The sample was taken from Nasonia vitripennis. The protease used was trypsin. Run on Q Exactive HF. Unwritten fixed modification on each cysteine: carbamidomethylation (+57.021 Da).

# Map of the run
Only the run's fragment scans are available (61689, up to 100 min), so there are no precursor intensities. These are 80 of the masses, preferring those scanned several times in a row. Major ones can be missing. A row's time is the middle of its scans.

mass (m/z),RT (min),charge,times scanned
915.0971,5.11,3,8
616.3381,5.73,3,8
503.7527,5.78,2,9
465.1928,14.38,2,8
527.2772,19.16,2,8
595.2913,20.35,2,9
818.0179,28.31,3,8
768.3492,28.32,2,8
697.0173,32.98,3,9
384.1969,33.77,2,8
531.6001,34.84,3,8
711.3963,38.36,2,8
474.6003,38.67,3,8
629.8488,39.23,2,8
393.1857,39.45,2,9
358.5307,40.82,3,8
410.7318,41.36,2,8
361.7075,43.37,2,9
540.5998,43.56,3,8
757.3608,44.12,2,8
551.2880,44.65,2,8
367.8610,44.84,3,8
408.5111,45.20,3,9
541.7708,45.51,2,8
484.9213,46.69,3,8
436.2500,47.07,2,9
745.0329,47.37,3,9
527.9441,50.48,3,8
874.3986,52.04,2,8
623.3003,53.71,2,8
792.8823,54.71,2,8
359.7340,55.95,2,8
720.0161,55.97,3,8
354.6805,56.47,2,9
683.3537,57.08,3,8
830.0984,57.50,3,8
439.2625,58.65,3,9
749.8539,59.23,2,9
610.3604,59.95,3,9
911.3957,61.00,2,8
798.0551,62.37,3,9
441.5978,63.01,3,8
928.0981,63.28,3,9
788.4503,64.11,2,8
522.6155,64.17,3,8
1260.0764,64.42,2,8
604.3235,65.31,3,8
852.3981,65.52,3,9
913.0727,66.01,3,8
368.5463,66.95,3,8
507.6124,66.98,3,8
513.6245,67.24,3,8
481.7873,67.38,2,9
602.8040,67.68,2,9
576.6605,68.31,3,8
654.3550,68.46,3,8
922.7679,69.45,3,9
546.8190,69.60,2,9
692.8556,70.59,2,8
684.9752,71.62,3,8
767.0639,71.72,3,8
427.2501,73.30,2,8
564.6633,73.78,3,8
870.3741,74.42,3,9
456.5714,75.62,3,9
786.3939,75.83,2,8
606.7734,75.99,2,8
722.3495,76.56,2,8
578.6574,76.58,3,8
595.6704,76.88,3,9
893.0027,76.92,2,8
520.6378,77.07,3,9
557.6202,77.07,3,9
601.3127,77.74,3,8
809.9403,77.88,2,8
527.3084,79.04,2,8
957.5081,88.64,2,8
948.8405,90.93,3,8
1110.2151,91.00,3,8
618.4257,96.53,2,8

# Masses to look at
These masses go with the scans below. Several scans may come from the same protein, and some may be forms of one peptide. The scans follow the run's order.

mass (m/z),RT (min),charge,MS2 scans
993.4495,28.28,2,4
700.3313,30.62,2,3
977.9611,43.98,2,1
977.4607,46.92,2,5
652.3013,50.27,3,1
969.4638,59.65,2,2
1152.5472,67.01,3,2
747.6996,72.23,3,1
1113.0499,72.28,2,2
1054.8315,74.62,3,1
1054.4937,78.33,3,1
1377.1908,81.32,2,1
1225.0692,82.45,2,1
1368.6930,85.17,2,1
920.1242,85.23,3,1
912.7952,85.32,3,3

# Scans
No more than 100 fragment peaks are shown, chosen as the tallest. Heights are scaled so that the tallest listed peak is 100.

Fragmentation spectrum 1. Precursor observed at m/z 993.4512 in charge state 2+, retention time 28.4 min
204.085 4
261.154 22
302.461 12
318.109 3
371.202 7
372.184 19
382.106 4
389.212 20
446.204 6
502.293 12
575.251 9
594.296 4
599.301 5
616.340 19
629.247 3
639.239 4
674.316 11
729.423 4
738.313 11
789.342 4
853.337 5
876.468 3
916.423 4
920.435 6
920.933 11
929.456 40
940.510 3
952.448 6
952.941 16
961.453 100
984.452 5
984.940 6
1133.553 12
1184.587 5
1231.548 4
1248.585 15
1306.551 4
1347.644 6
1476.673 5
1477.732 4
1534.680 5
Interpreted peaks: 261.15 is y(2) +NK | 389.21 is y(3) +Q | 502.29 is y(4) +I | 616.34 is y(5) +N | 729.42 is y(6) +L | 876.47 is y(7) +M(+15.99) | 1133.55 is y(9) +EQ | 1248.59 is y(10) +D | 1347.64 is y(11) +V | 674.32 is y(11)^2 | 1476.67 is y(12) +E | 382.11 is b(3) +MSM(+31.99) | 639.24 is b(5) +KE | 738.31 is b(6) +V | 853.34 is b(7) +D | 629.25 is b(10)^2 +EQM(+15.99) | 371.20 is y(3)-H2O | 372.18 is y(3)-NH3 | 599.30 is y(5)-NH3 | 940.51 is y(8)-CH4SO | 1184.59 is y(10)-CH4SO | 1231.55 is y(10)-NH3 | 1306.55 is b(11)-CH4SO | 961.45 is precursor-CH4SO^2 | 984.45 is precursor-H2O^2 | 984.94 is precursor-NH3^2
Leading candidate: MSM(+31.99)KEVDEQM(+15.99)LNIQNK (weak); alternatively M(+31.99)SMKEVDEQM(+15.99)LNIQNK (very weak)
Same sequence; the site is what is uncertain.
Source protein: Tubulin beta chain (A0A7M7QCZ5)

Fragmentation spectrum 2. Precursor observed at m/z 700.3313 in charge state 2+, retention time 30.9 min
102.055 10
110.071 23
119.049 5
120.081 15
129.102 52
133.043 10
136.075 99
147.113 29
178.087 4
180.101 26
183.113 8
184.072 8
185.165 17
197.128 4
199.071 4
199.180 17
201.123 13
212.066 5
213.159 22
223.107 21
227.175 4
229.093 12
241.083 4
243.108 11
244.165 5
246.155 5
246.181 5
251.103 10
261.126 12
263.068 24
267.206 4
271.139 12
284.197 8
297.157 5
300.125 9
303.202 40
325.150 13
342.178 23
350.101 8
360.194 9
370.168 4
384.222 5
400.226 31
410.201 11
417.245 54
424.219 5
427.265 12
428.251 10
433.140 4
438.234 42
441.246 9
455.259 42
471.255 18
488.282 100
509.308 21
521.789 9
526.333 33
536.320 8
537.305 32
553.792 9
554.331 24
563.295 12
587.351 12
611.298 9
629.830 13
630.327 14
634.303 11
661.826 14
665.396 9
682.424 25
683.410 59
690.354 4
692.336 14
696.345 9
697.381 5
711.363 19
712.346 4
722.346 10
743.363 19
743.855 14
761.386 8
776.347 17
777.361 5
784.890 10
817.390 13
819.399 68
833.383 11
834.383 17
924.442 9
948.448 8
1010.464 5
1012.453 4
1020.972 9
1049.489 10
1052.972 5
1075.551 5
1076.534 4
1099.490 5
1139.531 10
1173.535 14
Interpreted peaks: 147.11 is y(1) +K | 244.17 is y(2) +P | 428.25 is y(4) +PS | 761.39 is y(7) +SVM(+15.99) | 924.44 is y(8) +Y | 1139.53 is y(10) +NT | 261.13 is b(2) +IM(+15.99) | 129.10 is y(1)-H2O | 197.13 is b(2)-CH4SO | 136.08 is imm. Y
Leading candidate: IM(+15.99)NTYSVM(+15.99)PSPK (strong)
Source protein: a variant or close relative of Tubulin beta chain (A0A7M7QCZ5)
Probable co-eluting peptide: M(+15.99)DSTEPPYSEAR (2+, m/z 699.80): 246.16 is y(2) | 263.07 is b(2) | 350.10 is b(3) | 722.35 is y(6) | 819.40 is y(7) | 1049.49 is y(9)

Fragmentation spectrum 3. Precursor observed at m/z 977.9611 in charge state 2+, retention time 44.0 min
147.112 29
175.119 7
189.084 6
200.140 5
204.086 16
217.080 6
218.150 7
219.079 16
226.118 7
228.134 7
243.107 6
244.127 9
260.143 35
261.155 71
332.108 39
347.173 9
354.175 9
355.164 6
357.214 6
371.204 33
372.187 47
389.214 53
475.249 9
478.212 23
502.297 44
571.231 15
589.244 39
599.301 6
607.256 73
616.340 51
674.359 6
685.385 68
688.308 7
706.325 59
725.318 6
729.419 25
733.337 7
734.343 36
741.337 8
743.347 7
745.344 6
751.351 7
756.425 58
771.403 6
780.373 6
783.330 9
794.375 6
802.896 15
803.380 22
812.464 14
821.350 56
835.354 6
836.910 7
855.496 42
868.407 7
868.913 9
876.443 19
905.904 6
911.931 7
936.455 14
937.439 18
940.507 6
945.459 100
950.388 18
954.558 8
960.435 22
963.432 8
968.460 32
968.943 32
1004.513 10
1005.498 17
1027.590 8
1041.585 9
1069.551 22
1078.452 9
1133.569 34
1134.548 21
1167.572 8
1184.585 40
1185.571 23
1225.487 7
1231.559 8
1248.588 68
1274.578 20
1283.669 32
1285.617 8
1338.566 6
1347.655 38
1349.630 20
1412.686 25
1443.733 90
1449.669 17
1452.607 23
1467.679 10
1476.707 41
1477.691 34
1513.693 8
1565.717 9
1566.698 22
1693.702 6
Interpreted peaks: 147.11 is y(1) +K | 261.16 is y(2) +N | 389.21 is y(3) +Q | 502.30 is y(4) +I | 616.34 is y(5) +N | 729.42 is y(6) +L | 1004.51 is y(8) +QM(+15.99) | 1133.57 is y(9) +E | 1248.59 is y(10) +D | 1347.66 is y(11) +V | 1476.71 is y(12) +E | 802.90 is y(13)^2 +K | 868.41 is y(14)^2 +M | 911.93 is y(15)^2 +S | 219.08 is b(2) +MS | 478.21 is b(4) +MK | 607.26 is b(5) +E | 706.33 is b(6) +V | 821.35 is b(7) +D | 950.39 is b(8) +E | 1078.45 is b(9) +Q | 1225.49 is b(10) +M(+15.99) | 1338.57 is b(11) +L | 1452.61 is b(12) +N | 1565.72 is b(13) +I | 244.13 is y(2)-NH3 | 371.20 is y(3)-H2O | 372.19 is y(3)-NH3 | 812.46 is y(7)-CH4SO | 1184.59 is y(10)-CH4SO | 1231.56 is y(10)-NH3 | 794.38 is y(13)-NH3^2 | 332.11 is b(3)-H2O | 589.24 is b(5)-H2O | 688.31 is b(6)-H2O | 1274.58 is b(11)-CH4SO | 945.46 is precursor-CH4SO^2 | 968.46 is precursor-H2O^2 | 968.94 is precursor-NH3^2 | 200.14 is LN-CO internal | 228.13 is LN internal | 243.11 is QN internal | 260.14 is MK internal | 347.17 is SMK internal | 357.21 is KEV internal | 868.91 is y(14)^2+i
Leading candidate: MSMKEVDEQM(+15.99)LNIQNK as its M+1 isotope (very strong)
Source protein: Tubulin beta chain (A0A7M7QCZ5)

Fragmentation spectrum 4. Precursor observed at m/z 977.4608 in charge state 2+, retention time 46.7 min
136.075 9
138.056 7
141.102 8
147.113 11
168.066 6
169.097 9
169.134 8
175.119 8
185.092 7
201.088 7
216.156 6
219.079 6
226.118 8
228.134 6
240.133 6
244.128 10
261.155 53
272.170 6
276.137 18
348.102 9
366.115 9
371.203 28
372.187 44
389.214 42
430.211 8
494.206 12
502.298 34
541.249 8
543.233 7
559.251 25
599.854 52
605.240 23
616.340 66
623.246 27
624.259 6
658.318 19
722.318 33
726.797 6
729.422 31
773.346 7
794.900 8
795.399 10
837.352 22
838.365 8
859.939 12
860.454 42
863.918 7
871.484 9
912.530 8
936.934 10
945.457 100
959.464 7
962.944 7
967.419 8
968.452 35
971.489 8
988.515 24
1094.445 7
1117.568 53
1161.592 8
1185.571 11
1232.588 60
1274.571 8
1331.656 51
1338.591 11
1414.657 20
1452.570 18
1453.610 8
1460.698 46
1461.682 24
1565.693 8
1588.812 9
Interpreted peaks: 147.11 is y(1) +K | 261.16 is y(2) +N | 389.21 is y(3) +Q | 502.30 is y(4) +I | 616.34 is y(5) +N | 729.42 is y(6) +L | 860.45 is y(7) +M | 988.52 is y(8) +Q | 1117.57 is y(9) +E | 1232.59 is y(10) +D | 1331.66 is y(11) +V | 1460.70 is y(12) +E | 1588.81 is y(13) +K | 794.90 is y(13)^2 | 219.08 is b(2) +MS | 366.12 is b(3) +M(+15.99) | 494.21 is b(4) +K | 623.25 is b(5) +E | 722.32 is b(6) +V | 837.35 is b(7) +D | 1094.45 is b(9) +EQ | 1565.69 is b(13) | 244.13 is y(2)-NH3 | 371.20 is y(3)-H2O | 372.19 is y(3)-NH3 | 971.49 is y(8)-NH3 | 348.10 is b(3)-H2O | 430.21 is b(4)-CH4SO | 559.25 is b(5)-CH4SO | 605.24 is b(5)-H2O | 658.32 is b(6)-CH4SO | 773.35 is b(7)-CH4SO | 1274.57 is b(11)-CH4SO | 838.37 is b(14)-H2O^2 | 945.46 is precursor-CH4SO^2 | 968.45 is precursor-H2O^2 | 228.13 is LN internal | 276.14 is M(+15.99)K internal | 795.40 is y(13)^2+i
Leading candidate: MSM(+15.99)KEVDEQMLNIQNK (strong); alternatively M(+15.99)SMKEVDEQMLNIQNK (very weak)
Same sequence; the site is what is uncertain.
Source protein: Tubulin beta chain (A0A7M7QCZ5)

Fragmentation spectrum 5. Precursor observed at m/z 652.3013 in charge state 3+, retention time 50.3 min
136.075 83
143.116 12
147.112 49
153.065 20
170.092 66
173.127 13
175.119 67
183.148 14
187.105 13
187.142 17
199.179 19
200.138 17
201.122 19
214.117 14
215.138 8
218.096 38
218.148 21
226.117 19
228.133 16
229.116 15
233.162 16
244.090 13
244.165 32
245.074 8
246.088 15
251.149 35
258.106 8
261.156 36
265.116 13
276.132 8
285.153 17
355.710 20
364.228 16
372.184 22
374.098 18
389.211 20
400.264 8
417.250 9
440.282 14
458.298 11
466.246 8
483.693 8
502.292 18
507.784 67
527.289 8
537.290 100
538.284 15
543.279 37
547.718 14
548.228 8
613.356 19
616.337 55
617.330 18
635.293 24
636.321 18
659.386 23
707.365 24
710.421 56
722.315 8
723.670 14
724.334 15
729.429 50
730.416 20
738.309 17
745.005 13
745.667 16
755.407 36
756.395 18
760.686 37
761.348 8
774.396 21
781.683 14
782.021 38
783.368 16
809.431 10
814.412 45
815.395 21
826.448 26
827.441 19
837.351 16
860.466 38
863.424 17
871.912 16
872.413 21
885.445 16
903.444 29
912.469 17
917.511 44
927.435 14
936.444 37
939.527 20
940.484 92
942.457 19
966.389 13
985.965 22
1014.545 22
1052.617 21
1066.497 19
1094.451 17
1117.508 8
Interpreted peaks: 147.11 is y(1) +K | 261.16 is y(2) +N | 389.21 is y(3) +Q | 502.29 is y(4) +I | 616.34 is y(5) +N | 729.43 is y(6) +L | 860.47 is y(7) +M | 722.32 is b(6) | 966.39 is b(8) +ED | 483.69 is b(8)^2 | 548.23 is b(9)^2 +E | 372.18 is y(3)-NH3
Leading candidate: MSM(+15.99)KEVEDEMLNIQNK (moderate); alternatively M(+15.99)SMKEVEDEMLNIQNK (very weak)
Same sequence; the site is what is uncertain.
Source protein: a variant or close relative of Tubulin beta chain (A0A7M7QCZ5)

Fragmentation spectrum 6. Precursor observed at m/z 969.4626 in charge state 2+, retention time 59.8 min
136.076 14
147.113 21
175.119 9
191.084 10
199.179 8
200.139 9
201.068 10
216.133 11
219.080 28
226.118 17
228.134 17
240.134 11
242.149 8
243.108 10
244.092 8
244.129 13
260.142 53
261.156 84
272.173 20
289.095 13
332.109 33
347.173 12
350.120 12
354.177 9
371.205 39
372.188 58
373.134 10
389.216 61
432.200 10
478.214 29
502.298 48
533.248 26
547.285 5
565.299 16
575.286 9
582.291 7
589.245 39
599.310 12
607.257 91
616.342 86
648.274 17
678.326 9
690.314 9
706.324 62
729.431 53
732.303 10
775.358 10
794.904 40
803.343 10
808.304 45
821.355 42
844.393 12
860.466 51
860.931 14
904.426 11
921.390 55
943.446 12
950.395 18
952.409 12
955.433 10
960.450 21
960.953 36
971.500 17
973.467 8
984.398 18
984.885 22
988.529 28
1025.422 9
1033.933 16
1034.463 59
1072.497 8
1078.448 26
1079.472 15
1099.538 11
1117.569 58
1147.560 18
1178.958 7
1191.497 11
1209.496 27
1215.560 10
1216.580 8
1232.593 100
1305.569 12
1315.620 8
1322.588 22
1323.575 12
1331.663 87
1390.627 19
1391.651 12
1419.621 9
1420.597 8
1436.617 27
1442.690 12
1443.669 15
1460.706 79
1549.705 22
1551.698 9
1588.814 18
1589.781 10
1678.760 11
Against scan 4, the neutral mass is about 16.00 Da lighter. Shared peaks include scan 4's y(7), y(8), y(9), y(10), y(11), y(12), y(13) and y(13)^2. Shifted by that mass: that scan's b(3) to 350.12, b(4) to 478.21, b(5) to 607.26, b(6) to 706.32, b(7) to 821.36.
Interpreted peaks: 147.11 is y(1) +K | 261.16 is y(2) +N | 389.22 is y(3) +Q | 502.30 is y(4) +I | 616.34 is y(5) +N | 729.43 is y(6) +L | 860.47 is y(7) +M | 988.53 is y(8) +Q | 1117.57 is y(9) +E | 1232.59 is y(10) +D | 1331.66 is y(11) +V | 1460.71 is y(12) +E | 1588.81 is y(13) +K | 794.90 is y(13)^2 | 219.08 is b(2) +MS | 350.12 is b(3) +M | 478.21 is b(4) +K | 607.26 is b(5) +E | 706.32 is b(6) +V | 821.36 is b(7) +D | 950.40 is b(8) +E | 1078.45 is b(9) +Q | 1209.50 is b(10) +M | 1322.59 is b(11) +L | 1436.62 is b(12) +N | 1549.71 is b(13) +I | 775.36 is b(13)^2 | 244.13 is y(2)-NH3 | 371.21 is y(3)-H2O | 372.19 is y(3)-NH3 | 599.31 is y(5)-NH3 | 971.50 is y(8)-NH3 | 1215.56 is y(10)-NH3 | 1442.69 is y(12)-H2O | 1443.67 is y(12)-NH3 | 201.07 is b(2)-H2O | 332.11 is b(3)-H2O | 589.25 is b(5)-H2O | 803.34 is b(7)-H2O | 191.08 is a(2) | 960.45 is precursor-H2O^2 | 960.95 is precursor-NH3^2 | 200.14 is LN-CO internal | 228.13 is LN internal | 242.15 is IQ internal | 243.11 is QN internal | 260.14 is MK internal | 347.17 is SMK internal | 373.13 is DEQ internal
Leading candidate: MSMKEVDEQMLNIQNK (very strong)
Source protein: Tubulin beta chain (A0A7M7QCZ5)

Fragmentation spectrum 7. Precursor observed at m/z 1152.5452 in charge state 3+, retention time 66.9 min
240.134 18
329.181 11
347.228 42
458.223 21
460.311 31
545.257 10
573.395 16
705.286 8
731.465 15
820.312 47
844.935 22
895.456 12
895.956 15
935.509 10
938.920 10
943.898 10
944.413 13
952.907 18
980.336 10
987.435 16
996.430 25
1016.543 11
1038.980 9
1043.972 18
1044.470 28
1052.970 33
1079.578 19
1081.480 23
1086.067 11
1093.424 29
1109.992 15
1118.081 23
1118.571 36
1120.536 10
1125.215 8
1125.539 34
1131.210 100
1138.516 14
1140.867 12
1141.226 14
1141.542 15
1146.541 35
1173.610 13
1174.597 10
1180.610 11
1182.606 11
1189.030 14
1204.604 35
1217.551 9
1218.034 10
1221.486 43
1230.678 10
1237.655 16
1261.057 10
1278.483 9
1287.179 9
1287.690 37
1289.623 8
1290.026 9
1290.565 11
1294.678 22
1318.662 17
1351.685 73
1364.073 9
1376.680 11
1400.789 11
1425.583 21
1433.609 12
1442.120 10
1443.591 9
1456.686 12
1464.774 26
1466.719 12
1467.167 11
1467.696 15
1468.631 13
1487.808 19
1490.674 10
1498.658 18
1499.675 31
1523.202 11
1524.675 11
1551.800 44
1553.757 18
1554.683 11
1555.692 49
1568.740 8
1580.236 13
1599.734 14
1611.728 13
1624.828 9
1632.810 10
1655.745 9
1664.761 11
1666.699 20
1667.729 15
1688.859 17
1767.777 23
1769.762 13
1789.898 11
Interpreted peaks: 347.23 is y(3) +ISK | 460.31 is y(4) +L | 573.40 is y(5) +L | 731.47 is y(7) +GT | 935.51 is y(9) +GM(+15.99) | 1079.58 is y(11) +GS | 1180.61 is y(12) +T | 1237.66 is y(13) +G | 1294.68 is y(14) +G | 1351.69 is y(15) +G | 1464.77 is y(16) +L | 1551.80 is y(17) +S | 1688.86 is y(18) +H | 844.94 is y(18)^2 | 1789.90 is y(19) +T | 895.46 is y(19)^2 | 1118.08 is y(23)^2 | 1318.66 is y(26)^2 +CLQ | 1599.73 is y(31)^2 | 329.18 is b(3) +KEA | 458.22 is b(4) +E | 545.26 is b(5) +S | 705.29 is b(6) +C | 820.31 is b(7) +D | 980.34 is b(8) +C | 1093.42 is b(9) +L | 1221.49 is b(10) +Q | 1425.58 is b(12) +GF | 1666.70 is b(14) +QL | 1767.78 is b(15) +T | 952.91 is b(16)^2 +H | 996.43 is b(17)^2 +S | 1052.97 is b(18)^2 +L | 1081.48 is b(19)^2 +G | 1109.99 is b(20)^2 +G | 1138.52 is b(21)^2 +G | 1189.03 is b(22)^2 +T | 1217.55 is b(23)^2 +G | 1261.06 is b(24)^2 +S | 1442.12 is b(28)^2 | 1498.66 is b(29)^2 +L | 1611.73 is b(31)^2 +LI | 1287.69 is y(15)-CH4SO | 1487.81 is y(17)-CH4SO | 1086.07 is y(23)-CH4SO^2 | 1555.69 is y(30)-NH3^2 | 1655.75 is y(32)-NH3^2 | 240.13 is b(2)-H2O | 943.90 is b(16)-H2O^2 | 944.41 is b(16)-NH3^2 | 987.44 is b(17)-H2O^2 | 1043.97 is b(18)-H2O^2 | 1044.47 is b(18)-NH3^2 | 1433.61 is b(28)-NH3^2 | 1131.21 is precursor-CH4SO^3 | 1146.54 is precursor-H2O^3 | 895.96 is y(19)^2+i
Leading candidate: KEAESCDCLQGFQLTHSLGGGTGSGM(+15.99)GTLLISK (very strong)
Source protein: Tubulin beta chain (A0A7M7QCZ5)

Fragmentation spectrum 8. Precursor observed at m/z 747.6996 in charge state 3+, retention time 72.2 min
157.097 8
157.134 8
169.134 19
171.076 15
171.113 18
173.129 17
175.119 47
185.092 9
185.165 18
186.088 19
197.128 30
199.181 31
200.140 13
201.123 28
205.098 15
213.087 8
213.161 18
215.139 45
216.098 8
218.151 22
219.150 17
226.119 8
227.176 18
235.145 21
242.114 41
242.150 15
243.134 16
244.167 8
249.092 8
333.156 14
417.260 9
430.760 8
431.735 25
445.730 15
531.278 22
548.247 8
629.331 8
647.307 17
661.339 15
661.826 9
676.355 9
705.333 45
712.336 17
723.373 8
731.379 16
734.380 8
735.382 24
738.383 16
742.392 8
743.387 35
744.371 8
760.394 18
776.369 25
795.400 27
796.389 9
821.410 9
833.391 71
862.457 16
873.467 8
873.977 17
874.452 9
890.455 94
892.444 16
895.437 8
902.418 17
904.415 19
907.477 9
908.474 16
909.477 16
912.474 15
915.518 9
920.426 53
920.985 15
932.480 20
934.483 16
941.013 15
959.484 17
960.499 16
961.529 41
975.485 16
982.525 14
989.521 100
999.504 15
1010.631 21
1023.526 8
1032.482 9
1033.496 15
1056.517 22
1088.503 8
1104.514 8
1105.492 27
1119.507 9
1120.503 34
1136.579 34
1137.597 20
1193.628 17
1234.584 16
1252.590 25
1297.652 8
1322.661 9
Interpreted peaks: 218.15 is y(2) +AK | 705.33 is y(6) | 776.37 is y(7) +A | 833.39 is y(8) +G | 920.43 is y(9) +S | 1105.49 is y(11) +GQ | 1252.59 is y(12) +F | 417.26 is b(3) +LFR | 743.39 is b(6) +PDN | 890.46 is b(7) +F | 445.73 is b(7)^2 | 989.52 is b(8) +V | 1136.58 is b(9) +F | 1193.63 is b(10) +G | 661.34 is b(11)^2 +Q | 200.14 is y(2)-H2O | 201.12 is y(2)-NH3 | 902.42 is y(9)-H2O | 904.42 is y(17)-NH3^2 | 862.46 is a(7) | 961.53 is a(8) | 186.09 is GAG internal | 216.10 is SGA internal | 333.16 is FGQ internal
Leading candidate: LFRPDNFVFGQSGAGNNW(+15.99)AK (very weak); alternatively IFRPDNFVFGQSGAGNNW(+15.99)AK (very weak)
The I/L forms fit the peaks equally well.
Source protein: Tubulin beta chain (A0A7M7QCZ5), if the peptide is right

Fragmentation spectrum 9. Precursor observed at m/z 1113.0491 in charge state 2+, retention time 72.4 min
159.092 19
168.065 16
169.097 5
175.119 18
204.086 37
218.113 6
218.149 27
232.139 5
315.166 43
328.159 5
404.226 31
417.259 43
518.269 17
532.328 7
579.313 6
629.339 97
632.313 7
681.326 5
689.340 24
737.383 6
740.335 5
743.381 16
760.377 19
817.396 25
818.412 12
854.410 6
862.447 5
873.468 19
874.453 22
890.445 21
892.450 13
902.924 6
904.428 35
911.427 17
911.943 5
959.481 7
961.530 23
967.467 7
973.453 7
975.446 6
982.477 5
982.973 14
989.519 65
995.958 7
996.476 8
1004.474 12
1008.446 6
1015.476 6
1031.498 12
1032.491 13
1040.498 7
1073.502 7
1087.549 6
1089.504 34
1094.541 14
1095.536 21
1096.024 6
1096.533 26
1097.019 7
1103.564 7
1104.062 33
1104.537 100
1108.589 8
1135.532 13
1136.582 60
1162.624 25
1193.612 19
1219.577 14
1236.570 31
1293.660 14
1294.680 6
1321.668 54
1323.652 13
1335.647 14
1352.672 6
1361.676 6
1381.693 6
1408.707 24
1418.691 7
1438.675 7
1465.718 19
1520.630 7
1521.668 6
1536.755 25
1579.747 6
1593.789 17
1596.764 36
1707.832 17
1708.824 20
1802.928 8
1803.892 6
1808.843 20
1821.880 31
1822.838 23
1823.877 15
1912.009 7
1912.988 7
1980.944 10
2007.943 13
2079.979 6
Interpreted peaks: 218.15 is y(2) +AK | 404.23 is y(3) +W | 518.27 is y(4) +N | 632.31 is y(5) +N | 689.34 is y(6) +G | 760.38 is y(7) +A | 817.40 is y(8) +G | 904.43 is y(9) +S | 1032.49 is y(10) +Q | 1089.50 is y(11) +G | 1236.57 is y(12) +F | 1335.65 is y(13) +V | 1596.76 is y(15) +NF | 1808.84 is y(17) +PD | 982.97 is y(18)^2 +R | 417.26 is b(3) +LFR | 629.34 is b(5) +PD | 743.38 is b(6) +N | 890.45 is b(7) +F | 989.52 is b(8) +V | 1136.58 is b(9) +F | 1193.61 is b(10) +G | 1321.67 is b(11) +Q | 1408.71 is b(12) +S | 1465.72 is b(13) +G | 1536.76 is b(14) +A | 1593.79 is b(15) +G | 1707.83 is b(16) +N | 854.41 is b(16)^2 | 1821.88 is b(17) +N | 911.43 is b(17)^2 | 2007.94 is b(18) +W | 1004.47 is b(18)^2 | 1015.48 is y(10)-NH3 | 1579.75 is y(15)-NH3 | 902.92 is b(17)-NH3^2 | 995.96 is b(18)-NH3^2 | 1031.50 is b(19)-NH3^2 | 961.53 is a(8) | 1108.59 is a(9) | 1104.06 is precursor-H2O^2 | 1104.54 is precursor-NH3^2 | 159.09 is imm. W | 1708.82 is b(16)+i
Leading candidate: LFRPDNFVFGQSGAGNNWAK (weak); alternatively IFRPDNFVFGQSGAGNNWAK (weak)
The I/L forms fit the peaks equally well.
Source protein: Tubulin beta chain (A0A7M7QCZ5)

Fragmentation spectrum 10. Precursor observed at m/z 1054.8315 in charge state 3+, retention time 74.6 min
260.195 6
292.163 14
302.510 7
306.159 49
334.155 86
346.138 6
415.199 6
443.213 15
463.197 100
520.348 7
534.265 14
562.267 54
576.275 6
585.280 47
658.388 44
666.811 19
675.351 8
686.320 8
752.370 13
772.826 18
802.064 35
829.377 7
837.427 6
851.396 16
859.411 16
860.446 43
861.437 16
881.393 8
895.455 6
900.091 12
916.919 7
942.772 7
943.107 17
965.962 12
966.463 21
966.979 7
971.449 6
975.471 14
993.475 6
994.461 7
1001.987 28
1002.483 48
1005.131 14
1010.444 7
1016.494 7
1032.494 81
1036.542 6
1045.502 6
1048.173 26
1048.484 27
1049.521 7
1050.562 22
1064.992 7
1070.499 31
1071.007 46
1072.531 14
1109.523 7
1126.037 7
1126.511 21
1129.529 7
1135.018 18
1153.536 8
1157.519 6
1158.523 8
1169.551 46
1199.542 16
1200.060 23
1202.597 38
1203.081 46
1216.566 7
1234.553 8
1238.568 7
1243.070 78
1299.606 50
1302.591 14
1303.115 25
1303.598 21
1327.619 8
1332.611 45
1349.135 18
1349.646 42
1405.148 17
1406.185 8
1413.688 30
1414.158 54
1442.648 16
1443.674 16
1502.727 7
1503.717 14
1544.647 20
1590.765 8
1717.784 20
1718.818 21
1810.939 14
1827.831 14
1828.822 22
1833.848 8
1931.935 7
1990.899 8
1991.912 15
Interpreted peaks: 658.39 is y(5) | 860.45 is y(7) +SD | 975.47 is y(8) +D | 1032.49 is y(9) +G | 1169.55 is y(10) +H | 585.28 is y(10)^2 | 1332.61 is y(11) +Y | 666.81 is y(11)^2 | 1502.73 is y(13) +GI | 1717.78 is y(15) +QS | 859.41 is y(15)^2 | 916.92 is y(16)^2 +D | 1001.99 is y(18)^2 +GI | 1070.50 is y(19)^2 +H | 1135.02 is y(20)^2 +E | 1199.54 is y(21)^2 +E | 1243.07 is y(22)^2 +S | 1299.61 is y(23)^2 +I | 1349.14 is y(24)^2 +V | 942.77 is y(25)^3 +E | 334.16 is b(2) +FW | 463.20 is b(3) +E | 562.27 is b(4) +V | 675.35 is b(5) +I | 1157.52 is b(9) | 1327.62 is b(11) +GI | 1442.65 is b(12) +D | 829.38 is b(14)^2 +QS | 1827.83 is b(16) +GI | 1990.90 is b(17) +Y | 576.28 is y(10)-H2O^2 | 993.48 is y(18)-NH3^2 | 1126.04 is y(20)-H2O^2 | 1126.51 is y(20)-NH3^2 | 1234.55 is y(22)-NH3^2 | 1405.15 is y(25)-NH3^2 | 306.16 is a(2) | 1129.53 is a(9) | 415.20 is WEV internal | 943.11 is y(25)^3+i | 1002.48 is y(18)^2+i | 1071.01 is y(19)^2+i | 1158.52 is b(9)+i | 1349.65 is y(24)^2+i | 1828.82 is b(16)+i | 1991.91 is b(17)+i
Leading candidate: FWEVISEEHGIDQSGIYHGDSDLQLER as its M+3 isotope (very strong)
Source protein: a variant or close relative of Tubulin beta chain (A0A7M7QCZ5)

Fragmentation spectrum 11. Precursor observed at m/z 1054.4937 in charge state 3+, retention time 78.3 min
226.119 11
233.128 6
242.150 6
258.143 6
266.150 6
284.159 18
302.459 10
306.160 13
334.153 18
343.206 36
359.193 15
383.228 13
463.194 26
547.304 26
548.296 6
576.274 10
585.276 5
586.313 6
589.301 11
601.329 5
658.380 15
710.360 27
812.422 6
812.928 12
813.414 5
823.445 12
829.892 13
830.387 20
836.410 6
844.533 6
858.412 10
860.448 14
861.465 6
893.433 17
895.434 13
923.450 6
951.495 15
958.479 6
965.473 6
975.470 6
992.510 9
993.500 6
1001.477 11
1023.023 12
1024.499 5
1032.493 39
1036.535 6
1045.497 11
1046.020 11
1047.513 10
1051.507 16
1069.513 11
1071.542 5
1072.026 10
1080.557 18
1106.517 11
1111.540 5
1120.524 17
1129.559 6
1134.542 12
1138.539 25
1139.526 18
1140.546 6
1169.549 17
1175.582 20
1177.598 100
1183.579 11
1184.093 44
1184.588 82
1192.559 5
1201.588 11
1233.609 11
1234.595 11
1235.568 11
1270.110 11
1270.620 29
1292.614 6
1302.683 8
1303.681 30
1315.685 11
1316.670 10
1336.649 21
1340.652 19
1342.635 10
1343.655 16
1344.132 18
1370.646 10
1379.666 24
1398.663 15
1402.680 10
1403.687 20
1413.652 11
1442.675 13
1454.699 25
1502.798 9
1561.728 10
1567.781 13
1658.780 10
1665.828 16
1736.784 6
Interpreted peaks: 658.38 is y(5) | 860.45 is y(7) +SD | 975.47 is y(8) +D | 1032.49 is y(9) +G | 1169.55 is y(10) +H | 585.28 is y(10)^2 | 1413.65 is y(25)^2 | 334.15 is b(2) +FW | 463.19 is b(3) +E | 576.27 is y(10)-H2O^2 | 306.16 is a(2)
Leading candidate: FWEVISEEHGIDQSGIYHGDSDLQLER as its M+2 isotope (strong)
Source protein: a variant or close relative of Tubulin beta chain (A0A7M7QCZ5)

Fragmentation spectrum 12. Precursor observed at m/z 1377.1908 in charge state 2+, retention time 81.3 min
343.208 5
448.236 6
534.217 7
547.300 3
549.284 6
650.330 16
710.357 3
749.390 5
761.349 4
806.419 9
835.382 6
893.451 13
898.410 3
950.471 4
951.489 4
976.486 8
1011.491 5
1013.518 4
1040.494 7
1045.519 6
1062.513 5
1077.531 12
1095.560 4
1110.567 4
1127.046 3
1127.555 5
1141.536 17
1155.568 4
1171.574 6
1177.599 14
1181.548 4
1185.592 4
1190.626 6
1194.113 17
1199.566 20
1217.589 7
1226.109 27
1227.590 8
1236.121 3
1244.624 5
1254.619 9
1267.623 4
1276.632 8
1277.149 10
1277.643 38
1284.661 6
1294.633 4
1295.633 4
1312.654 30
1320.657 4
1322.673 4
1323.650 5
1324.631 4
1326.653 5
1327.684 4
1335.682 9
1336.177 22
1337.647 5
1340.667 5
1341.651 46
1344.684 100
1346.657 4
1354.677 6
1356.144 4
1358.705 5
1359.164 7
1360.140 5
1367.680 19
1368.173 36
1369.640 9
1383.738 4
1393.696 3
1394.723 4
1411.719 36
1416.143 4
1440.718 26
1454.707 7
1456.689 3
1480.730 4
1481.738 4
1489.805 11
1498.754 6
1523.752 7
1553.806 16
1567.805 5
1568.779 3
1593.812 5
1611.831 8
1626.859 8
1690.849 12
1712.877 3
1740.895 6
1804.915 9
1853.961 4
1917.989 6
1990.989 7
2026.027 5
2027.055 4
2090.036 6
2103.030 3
Interpreted peaks: 448.24 is y(3) +CLR | 549.28 is y(4) +T | 650.33 is y(5) +T | 749.39 is y(6) +V | 806.42 is y(7) +G | 893.45 is y(8) +S | 1040.49 is y(9) +M(+15.99) | 1141.54 is y(10) +T | 1254.62 is y(11) +L | 1341.65 is y(12) +S | 1440.72 is y(13) +V | 1553.81 is y(14) +L | 1690.85 is y(15) +H | 1804.92 is y(16) +N | 1917.99 is y(17) +L | 2090.04 is y(19) +GD | 1045.52 is y(19)^2 | 1127.05 is y(20)^2 +Y | 1226.11 is y(22)^2 +PT | 1276.63 is y(23)^2 +T | 835.38 is b(8) | 1062.51 is b(10) +LN | 1199.57 is b(11) +H | 1312.65 is b(12) +L | 1411.72 is b(13) +V | 1498.75 is b(14) +S | 1611.83 is b(15) +L | 1712.88 is b(16) +T | 2103.03 is b(20) | 976.49 is y(9)-CH4SO | 1077.53 is y(10)-CH4SO | 1190.63 is y(11)-CH4SO | 1323.65 is y(12)-H2O | 1324.63 is y(12)-NH3 | 1489.81 is y(14)-CH4SO | 1626.86 is y(15)-CH4SO | 2026.03 is y(19)-CH4SO | 1013.52 is y(19)-CH4SO^2 | 1194.11 is y(22)-CH4SO^2 | 1217.59 is y(22)-NH3^2 | 1244.62 is y(23)-CH4SO^2 | 1267.62 is y(23)-H2O^2 | 1181.55 is b(11)-H2O | 1294.63 is b(12)-H2O | 1295.63 is b(12)-NH3 | 1393.70 is b(13)-H2O | 1480.73 is b(14)-H2O | 1481.74 is b(14)-NH3 | 1593.81 is b(15)-H2O | 1171.57 is a(11) | 1284.66 is a(12) | 1344.68 is precursor-CH4SO^2 | 1367.68 is precursor-H2O^2 | 1368.17 is precursor-NH3^2 | 534.22 is PTYGD internal | 1127.56 is y(20)^2+i
Leading candidate: LSTPTYGDLNHLVSLTM(+15.99)SGVTTCLR as its M+1 isotope (very strong)
Source protein: Tubulin beta chain (A0A7M7QCZ5)

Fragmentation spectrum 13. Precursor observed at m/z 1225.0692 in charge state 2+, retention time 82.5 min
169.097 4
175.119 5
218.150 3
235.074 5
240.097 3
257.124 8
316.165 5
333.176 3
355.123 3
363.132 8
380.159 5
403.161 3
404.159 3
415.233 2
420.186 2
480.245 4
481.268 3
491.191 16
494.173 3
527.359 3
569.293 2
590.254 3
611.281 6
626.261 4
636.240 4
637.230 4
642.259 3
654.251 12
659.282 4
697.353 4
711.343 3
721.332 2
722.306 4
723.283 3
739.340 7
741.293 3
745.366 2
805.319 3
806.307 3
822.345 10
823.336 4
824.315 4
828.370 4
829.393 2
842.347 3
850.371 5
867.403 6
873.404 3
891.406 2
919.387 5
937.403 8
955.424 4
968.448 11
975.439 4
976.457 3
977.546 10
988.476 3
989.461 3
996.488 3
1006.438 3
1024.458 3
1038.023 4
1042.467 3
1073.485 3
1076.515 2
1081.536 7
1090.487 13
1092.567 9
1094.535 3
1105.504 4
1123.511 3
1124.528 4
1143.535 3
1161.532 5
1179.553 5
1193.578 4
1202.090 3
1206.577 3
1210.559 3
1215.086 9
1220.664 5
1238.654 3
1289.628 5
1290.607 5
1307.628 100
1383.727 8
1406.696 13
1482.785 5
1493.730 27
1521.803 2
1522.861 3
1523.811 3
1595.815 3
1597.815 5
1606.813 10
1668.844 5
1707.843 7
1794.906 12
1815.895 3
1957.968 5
Interpreted peaks: 218.15 is y(2) +AK | 333.18 is y(3) +D | 480.25 is y(4) +F | 611.28 is y(5) +M | 739.34 is y(6) +Q | 867.40 is y(7) +Q | 968.45 is y(8) +T | 1081.54 is y(9) +L | 1210.56 is y(10) +E | 1307.63 is y(11) +P | 1406.70 is y(12) +V | 1493.73 is y(13) +S | 1606.81 is y(14) +L | 1707.84 is y(15) +T | 1794.91 is y(16) +S | 1957.97 is y(17) +Y | 235.07 is b(2) +SM(+15.99) | 363.13 is b(3) +Q | 491.19 is b(4) +Q | 654.25 is b(5) +Y | 741.29 is b(6) +S | 955.42 is b(8) +TL | 721.33 is y(6)-H2O | 722.31 is y(6)-NH3 | 850.37 is y(7)-NH3 | 1289.63 is y(11)-H2O | 1290.61 is y(11)-NH3 | 590.25 is b(5)-CH4SO | 636.24 is b(5)-H2O | 637.23 is b(5)-NH3 | 723.28 is b(6)-H2O | 824.32 is b(7)-H2O | 937.40 is b(8)-H2O | 1123.51 is b(10)-H2O | 626.26 is a(5) | 257.12 is QQ internal | 404.16 is M(+15.99)QQ internal | 420.19 is QQY internal | 569.29 is PELTQ internal | 697.35 is PELTQQ internal
Leading candidate: SM(+15.99)QQYSTLSVPELTQQMFDAK as its M+1 isotope (very strong)
Source protein: a variant or close relative of Tubulin beta chain (A0A7M7QCZ5)

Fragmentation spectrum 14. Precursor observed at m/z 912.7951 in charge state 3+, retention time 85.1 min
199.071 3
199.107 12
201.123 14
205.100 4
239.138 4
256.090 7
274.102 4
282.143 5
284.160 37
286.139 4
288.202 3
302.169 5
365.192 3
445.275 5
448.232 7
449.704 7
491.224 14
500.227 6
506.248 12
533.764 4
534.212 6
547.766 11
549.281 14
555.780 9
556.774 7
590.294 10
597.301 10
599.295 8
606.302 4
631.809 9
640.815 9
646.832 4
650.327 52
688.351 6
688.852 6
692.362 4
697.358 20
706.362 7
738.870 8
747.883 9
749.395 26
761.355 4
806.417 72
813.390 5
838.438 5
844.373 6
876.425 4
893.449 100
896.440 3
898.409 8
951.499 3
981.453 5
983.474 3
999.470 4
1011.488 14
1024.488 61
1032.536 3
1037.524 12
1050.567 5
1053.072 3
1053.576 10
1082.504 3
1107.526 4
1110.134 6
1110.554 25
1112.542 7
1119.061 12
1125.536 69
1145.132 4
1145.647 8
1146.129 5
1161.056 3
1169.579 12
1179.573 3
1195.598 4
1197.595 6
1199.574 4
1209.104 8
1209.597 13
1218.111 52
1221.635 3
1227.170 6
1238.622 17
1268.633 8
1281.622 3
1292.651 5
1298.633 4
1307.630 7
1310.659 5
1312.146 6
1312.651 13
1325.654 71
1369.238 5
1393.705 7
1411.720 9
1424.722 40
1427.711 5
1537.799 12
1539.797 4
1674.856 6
Interpreted peaks: 288.20 is y(2) +LR | 448.23 is y(3) +C | 549.28 is y(4) +T | 650.33 is y(5) +T | 749.40 is y(6) +V | 806.42 is y(7) +G | 893.45 is y(8) +S | 1024.49 is y(9) +M | 1125.54 is y(10) +T | 1238.62 is y(11) +L | 1325.65 is y(12) +S | 1424.72 is y(13) +V | 1537.80 is y(14) +L | 1674.86 is y(15) +H | 951.50 is y(17)^2 +LN | 1037.52 is y(19)^2 +GD | 1119.06 is y(20)^2 +Y | 1169.58 is y(21)^2 +T | 1218.11 is y(22)^2 +P | 1268.63 is y(23)^2 +T | 1312.15 is y(24)^2 +S | 201.12 is b(2) +LS | 302.17 is b(3) +T | 1199.57 is b(11) | 1312.65 is b(12) +L | 1411.72 is b(13) +V | 706.36 is b(13)^2 | 1281.62 is b(24)^2 | 876.43 is y(8)-NH3 | 1107.53 is y(10)-H2O | 1161.06 is y(21)-NH3^2 | 1209.10 is y(22)-H2O^2 | 1209.60 is y(22)-NH3^2 | 284.16 is b(3)-H2O | 1393.71 is b(13)-H2O | 697.36 is b(13)-H2O^2 | 199.11 is TP internal | 286.14 is STP internal | 365.19 is LNH internal
Leading candidate: LSTPTYGDLNHLVSLTMSGVTTCLR (very strong)
Source protein: Tubulin beta chain (A0A7M7QCZ5)

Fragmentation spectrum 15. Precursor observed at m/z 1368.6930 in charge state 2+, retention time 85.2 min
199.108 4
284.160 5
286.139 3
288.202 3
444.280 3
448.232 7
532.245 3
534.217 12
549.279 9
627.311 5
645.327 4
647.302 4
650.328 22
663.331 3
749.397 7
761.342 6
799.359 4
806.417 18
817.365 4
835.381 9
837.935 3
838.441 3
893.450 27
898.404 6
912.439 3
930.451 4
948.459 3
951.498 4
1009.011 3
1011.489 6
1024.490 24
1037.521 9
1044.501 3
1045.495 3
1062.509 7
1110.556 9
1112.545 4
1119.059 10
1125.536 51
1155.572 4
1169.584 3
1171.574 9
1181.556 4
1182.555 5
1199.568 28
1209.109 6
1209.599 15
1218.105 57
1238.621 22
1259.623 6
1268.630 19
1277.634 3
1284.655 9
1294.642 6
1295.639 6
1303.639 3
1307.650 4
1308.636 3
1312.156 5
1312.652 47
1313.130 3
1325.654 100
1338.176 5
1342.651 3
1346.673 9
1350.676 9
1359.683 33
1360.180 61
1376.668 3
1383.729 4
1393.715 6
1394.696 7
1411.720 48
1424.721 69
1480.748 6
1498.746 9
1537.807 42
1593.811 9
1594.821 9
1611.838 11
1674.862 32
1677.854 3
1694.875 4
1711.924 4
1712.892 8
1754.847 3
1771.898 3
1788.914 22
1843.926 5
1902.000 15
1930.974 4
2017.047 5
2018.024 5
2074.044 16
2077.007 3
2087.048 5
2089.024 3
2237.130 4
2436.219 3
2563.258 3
Same neutral mass as scan 14, in a different charge state and at about the same time. Shared peaks include scan 14's y(15), y(17)^2, y(19)^2, y(20)^2, y(21)^2, y(22)^2, y(23)^2 and y(24)^2.
Interpreted peaks: 288.20 is y(2) +LR | 448.23 is y(3) +C | 549.28 is y(4) +T | 650.33 is y(5) +T | 749.40 is y(6) +V | 806.42 is y(7) +G | 893.45 is y(8) +S | 1024.49 is y(9) +M | 1125.54 is y(10) +T | 1238.62 is y(11) +L | 1325.65 is y(12) +S | 1424.72 is y(13) +V | 1537.81 is y(14) +L | 1674.86 is y(15) +H | 837.94 is y(15)^2 | 1788.91 is y(16) +N | 1902.00 is y(17) +L | 951.50 is y(17)^2 | 1009.01 is y(18)^2 +D | 2074.04 is y(19) +G | 1037.52 is y(19)^2 | 1119.06 is y(20)^2 +Y | 1169.58 is y(21)^2 +T | 1218.11 is y(22)^2 +P | 1268.63 is y(23)^2 +T | 1312.16 is y(24)^2 +S | 663.33 is b(6) | 835.38 is b(8) +GD | 948.46 is b(9) +L | 1062.51 is b(10) +N | 1199.57 is b(11) +H | 1312.65 is b(12) +L | 1411.72 is b(13) +V | 1498.75 is b(14) +S | 1611.84 is b(15) +L | 1712.89 is b(16) +T | 1843.93 is b(17) +M | 1930.97 is b(18) +S | 2087.05 is b(20) +GV | 1307.65 is y(12)-H2O | 1308.64 is y(12)-NH3 | 1771.90 is y(16)-NH3 | 1209.11 is y(22)-H2O^2 | 1209.60 is y(22)-NH3^2 | 1259.62 is y(23)-H2O^2 | 1303.64 is y(24)-NH3^2 | 284.16 is b(3)-H2O | 645.33 is b(6)-H2O | 817.37 is b(8)-H2O | 930.45 is b(9)-H2O | 1044.50 is b(10)-H2O | 1181.56 is b(11)-H2O | 1294.64 is b(12)-H2O | 1393.72 is b(13)-H2O | 1394.70 is b(13)-NH3 | 1480.75 is b(14)-H2O | 1593.81 is b(15)-H2O | 1594.82 is b(15)-NH3 | 1694.88 is b(16)-H2O | 1171.57 is a(11) | 1284.66 is a(12) | 1383.73 is a(13) | 1359.68 is precursor-H2O^2 | 1360.18 is precursor-NH3^2 | 199.11 is TP internal | 286.14 is STP internal | 534.22 is PTYGD internal | 647.30 is PTYGDL internal | 838.44 is y(15)^2+i | 1045.50 is b(10)-H2O+i | 1182.56 is b(11)-H2O+i | 1295.64 is b(12)-H2O+i
Leading candidate: LSTPTYGDLNHLVSLTMSGVTTCLR (very strong)
Source protein: Tubulin beta chain (A0A7M7QCZ5)

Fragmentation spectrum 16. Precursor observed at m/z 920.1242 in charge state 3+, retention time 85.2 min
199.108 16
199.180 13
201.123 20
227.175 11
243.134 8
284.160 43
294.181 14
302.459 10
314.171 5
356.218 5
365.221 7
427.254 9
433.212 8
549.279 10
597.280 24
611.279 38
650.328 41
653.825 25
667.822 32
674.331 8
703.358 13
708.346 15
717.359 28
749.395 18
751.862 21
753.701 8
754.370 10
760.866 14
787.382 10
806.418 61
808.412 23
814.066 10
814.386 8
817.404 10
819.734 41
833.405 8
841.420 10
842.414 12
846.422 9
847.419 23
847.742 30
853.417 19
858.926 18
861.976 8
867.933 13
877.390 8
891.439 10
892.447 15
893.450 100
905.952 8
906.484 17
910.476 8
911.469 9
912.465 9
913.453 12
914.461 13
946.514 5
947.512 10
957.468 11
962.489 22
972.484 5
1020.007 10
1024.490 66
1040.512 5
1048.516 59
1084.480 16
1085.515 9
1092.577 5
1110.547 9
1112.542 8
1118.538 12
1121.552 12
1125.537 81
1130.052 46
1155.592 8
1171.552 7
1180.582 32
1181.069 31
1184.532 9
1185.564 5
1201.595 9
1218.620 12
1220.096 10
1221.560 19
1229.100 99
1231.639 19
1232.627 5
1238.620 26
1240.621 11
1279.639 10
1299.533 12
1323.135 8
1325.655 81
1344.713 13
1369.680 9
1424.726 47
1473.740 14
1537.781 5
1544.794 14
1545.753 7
Interpreted peaks: -
Leading candidate: not identified

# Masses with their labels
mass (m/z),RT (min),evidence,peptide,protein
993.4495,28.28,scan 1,MSM(+31.99)KEVDEQM(+15.99)LNIQNK (site uncertain),Tubulin beta chain (A0A7M7QCZ5)
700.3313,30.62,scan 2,IM(+15.99)NTYSVM(+15.99)PSPK,a variant or close relative of Tubulin beta chain (A0A7M7QCZ5)
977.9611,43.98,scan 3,MSMKEVDEQM(+15.99)LNIQNK as its M+1 isotope,Tubulin beta chain (A0A7M7QCZ5)
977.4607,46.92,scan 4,MSM(+15.99)KEVDEQMLNIQNK (site uncertain),Tubulin beta chain (A0A7M7QCZ5)
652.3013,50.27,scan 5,MSM(+15.99)KEVEDEMLNIQNK (site uncertain),a variant or close relative of Tubulin beta chain (A0A7M7QCZ5)
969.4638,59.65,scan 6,MSMKEVDEQMLNIQNK,Tubulin beta chain (A0A7M7QCZ5)
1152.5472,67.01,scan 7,KEAESCDCLQGFQLTHSLGGGTGSGM(+15.99)GTLLISK,Tubulin beta chain (A0A7M7QCZ5)
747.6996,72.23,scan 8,LFRPDNFVFGQSGAGNNW(+15.99)AK (only a guess),"Tubulin beta chain (A0A7M7QCZ5), if the peptide is right"
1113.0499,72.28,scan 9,LFRPDNFVFGQSGAGNNWAK (I or L uncertain),Tubulin beta chain (A0A7M7QCZ5)
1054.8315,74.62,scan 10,FWEVISEEHGIDQSGIYHGDSDLQLER as its M+3 isotope,a variant or close relative of Tubulin beta chain (A0A7M7QCZ5)
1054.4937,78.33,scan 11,FWEVISEEHGIDQSGIYHGDSDLQLER as its M+2 isotope,a variant or close relative of Tubulin beta chain (A0A7M7QCZ5)
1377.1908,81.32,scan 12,LSTPTYGDLNHLVSLTM(+15.99)SGVTTCLR as its M+1 isotope,Tubulin beta chain (A0A7M7QCZ5)
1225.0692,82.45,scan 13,SM(+15.99)QQYSTLSVPELTQQMFDAK as its M+1 isotope,a variant or close relative of Tubulin beta chain (A0A7M7QCZ5)
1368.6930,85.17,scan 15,LSTPTYGDLNHLVSLTMSGVTTCLR,Tubulin beta chain (A0A7M7QCZ5)
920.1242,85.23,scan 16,not assigned,-
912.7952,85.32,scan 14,LSTPTYGDLNHLVSLTMSGVTTCLR,Tubulin beta chain (A0A7M7QCZ5)

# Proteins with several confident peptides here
- Scans 1, 2, 3, 4, 5, 6, 7, 9, 10, 11, 12, 13, 14 and 15: 8 peptides of Tubulin beta chain (A0A7M7QCZ5) or of its close relatives. Scan 8 may belong here too.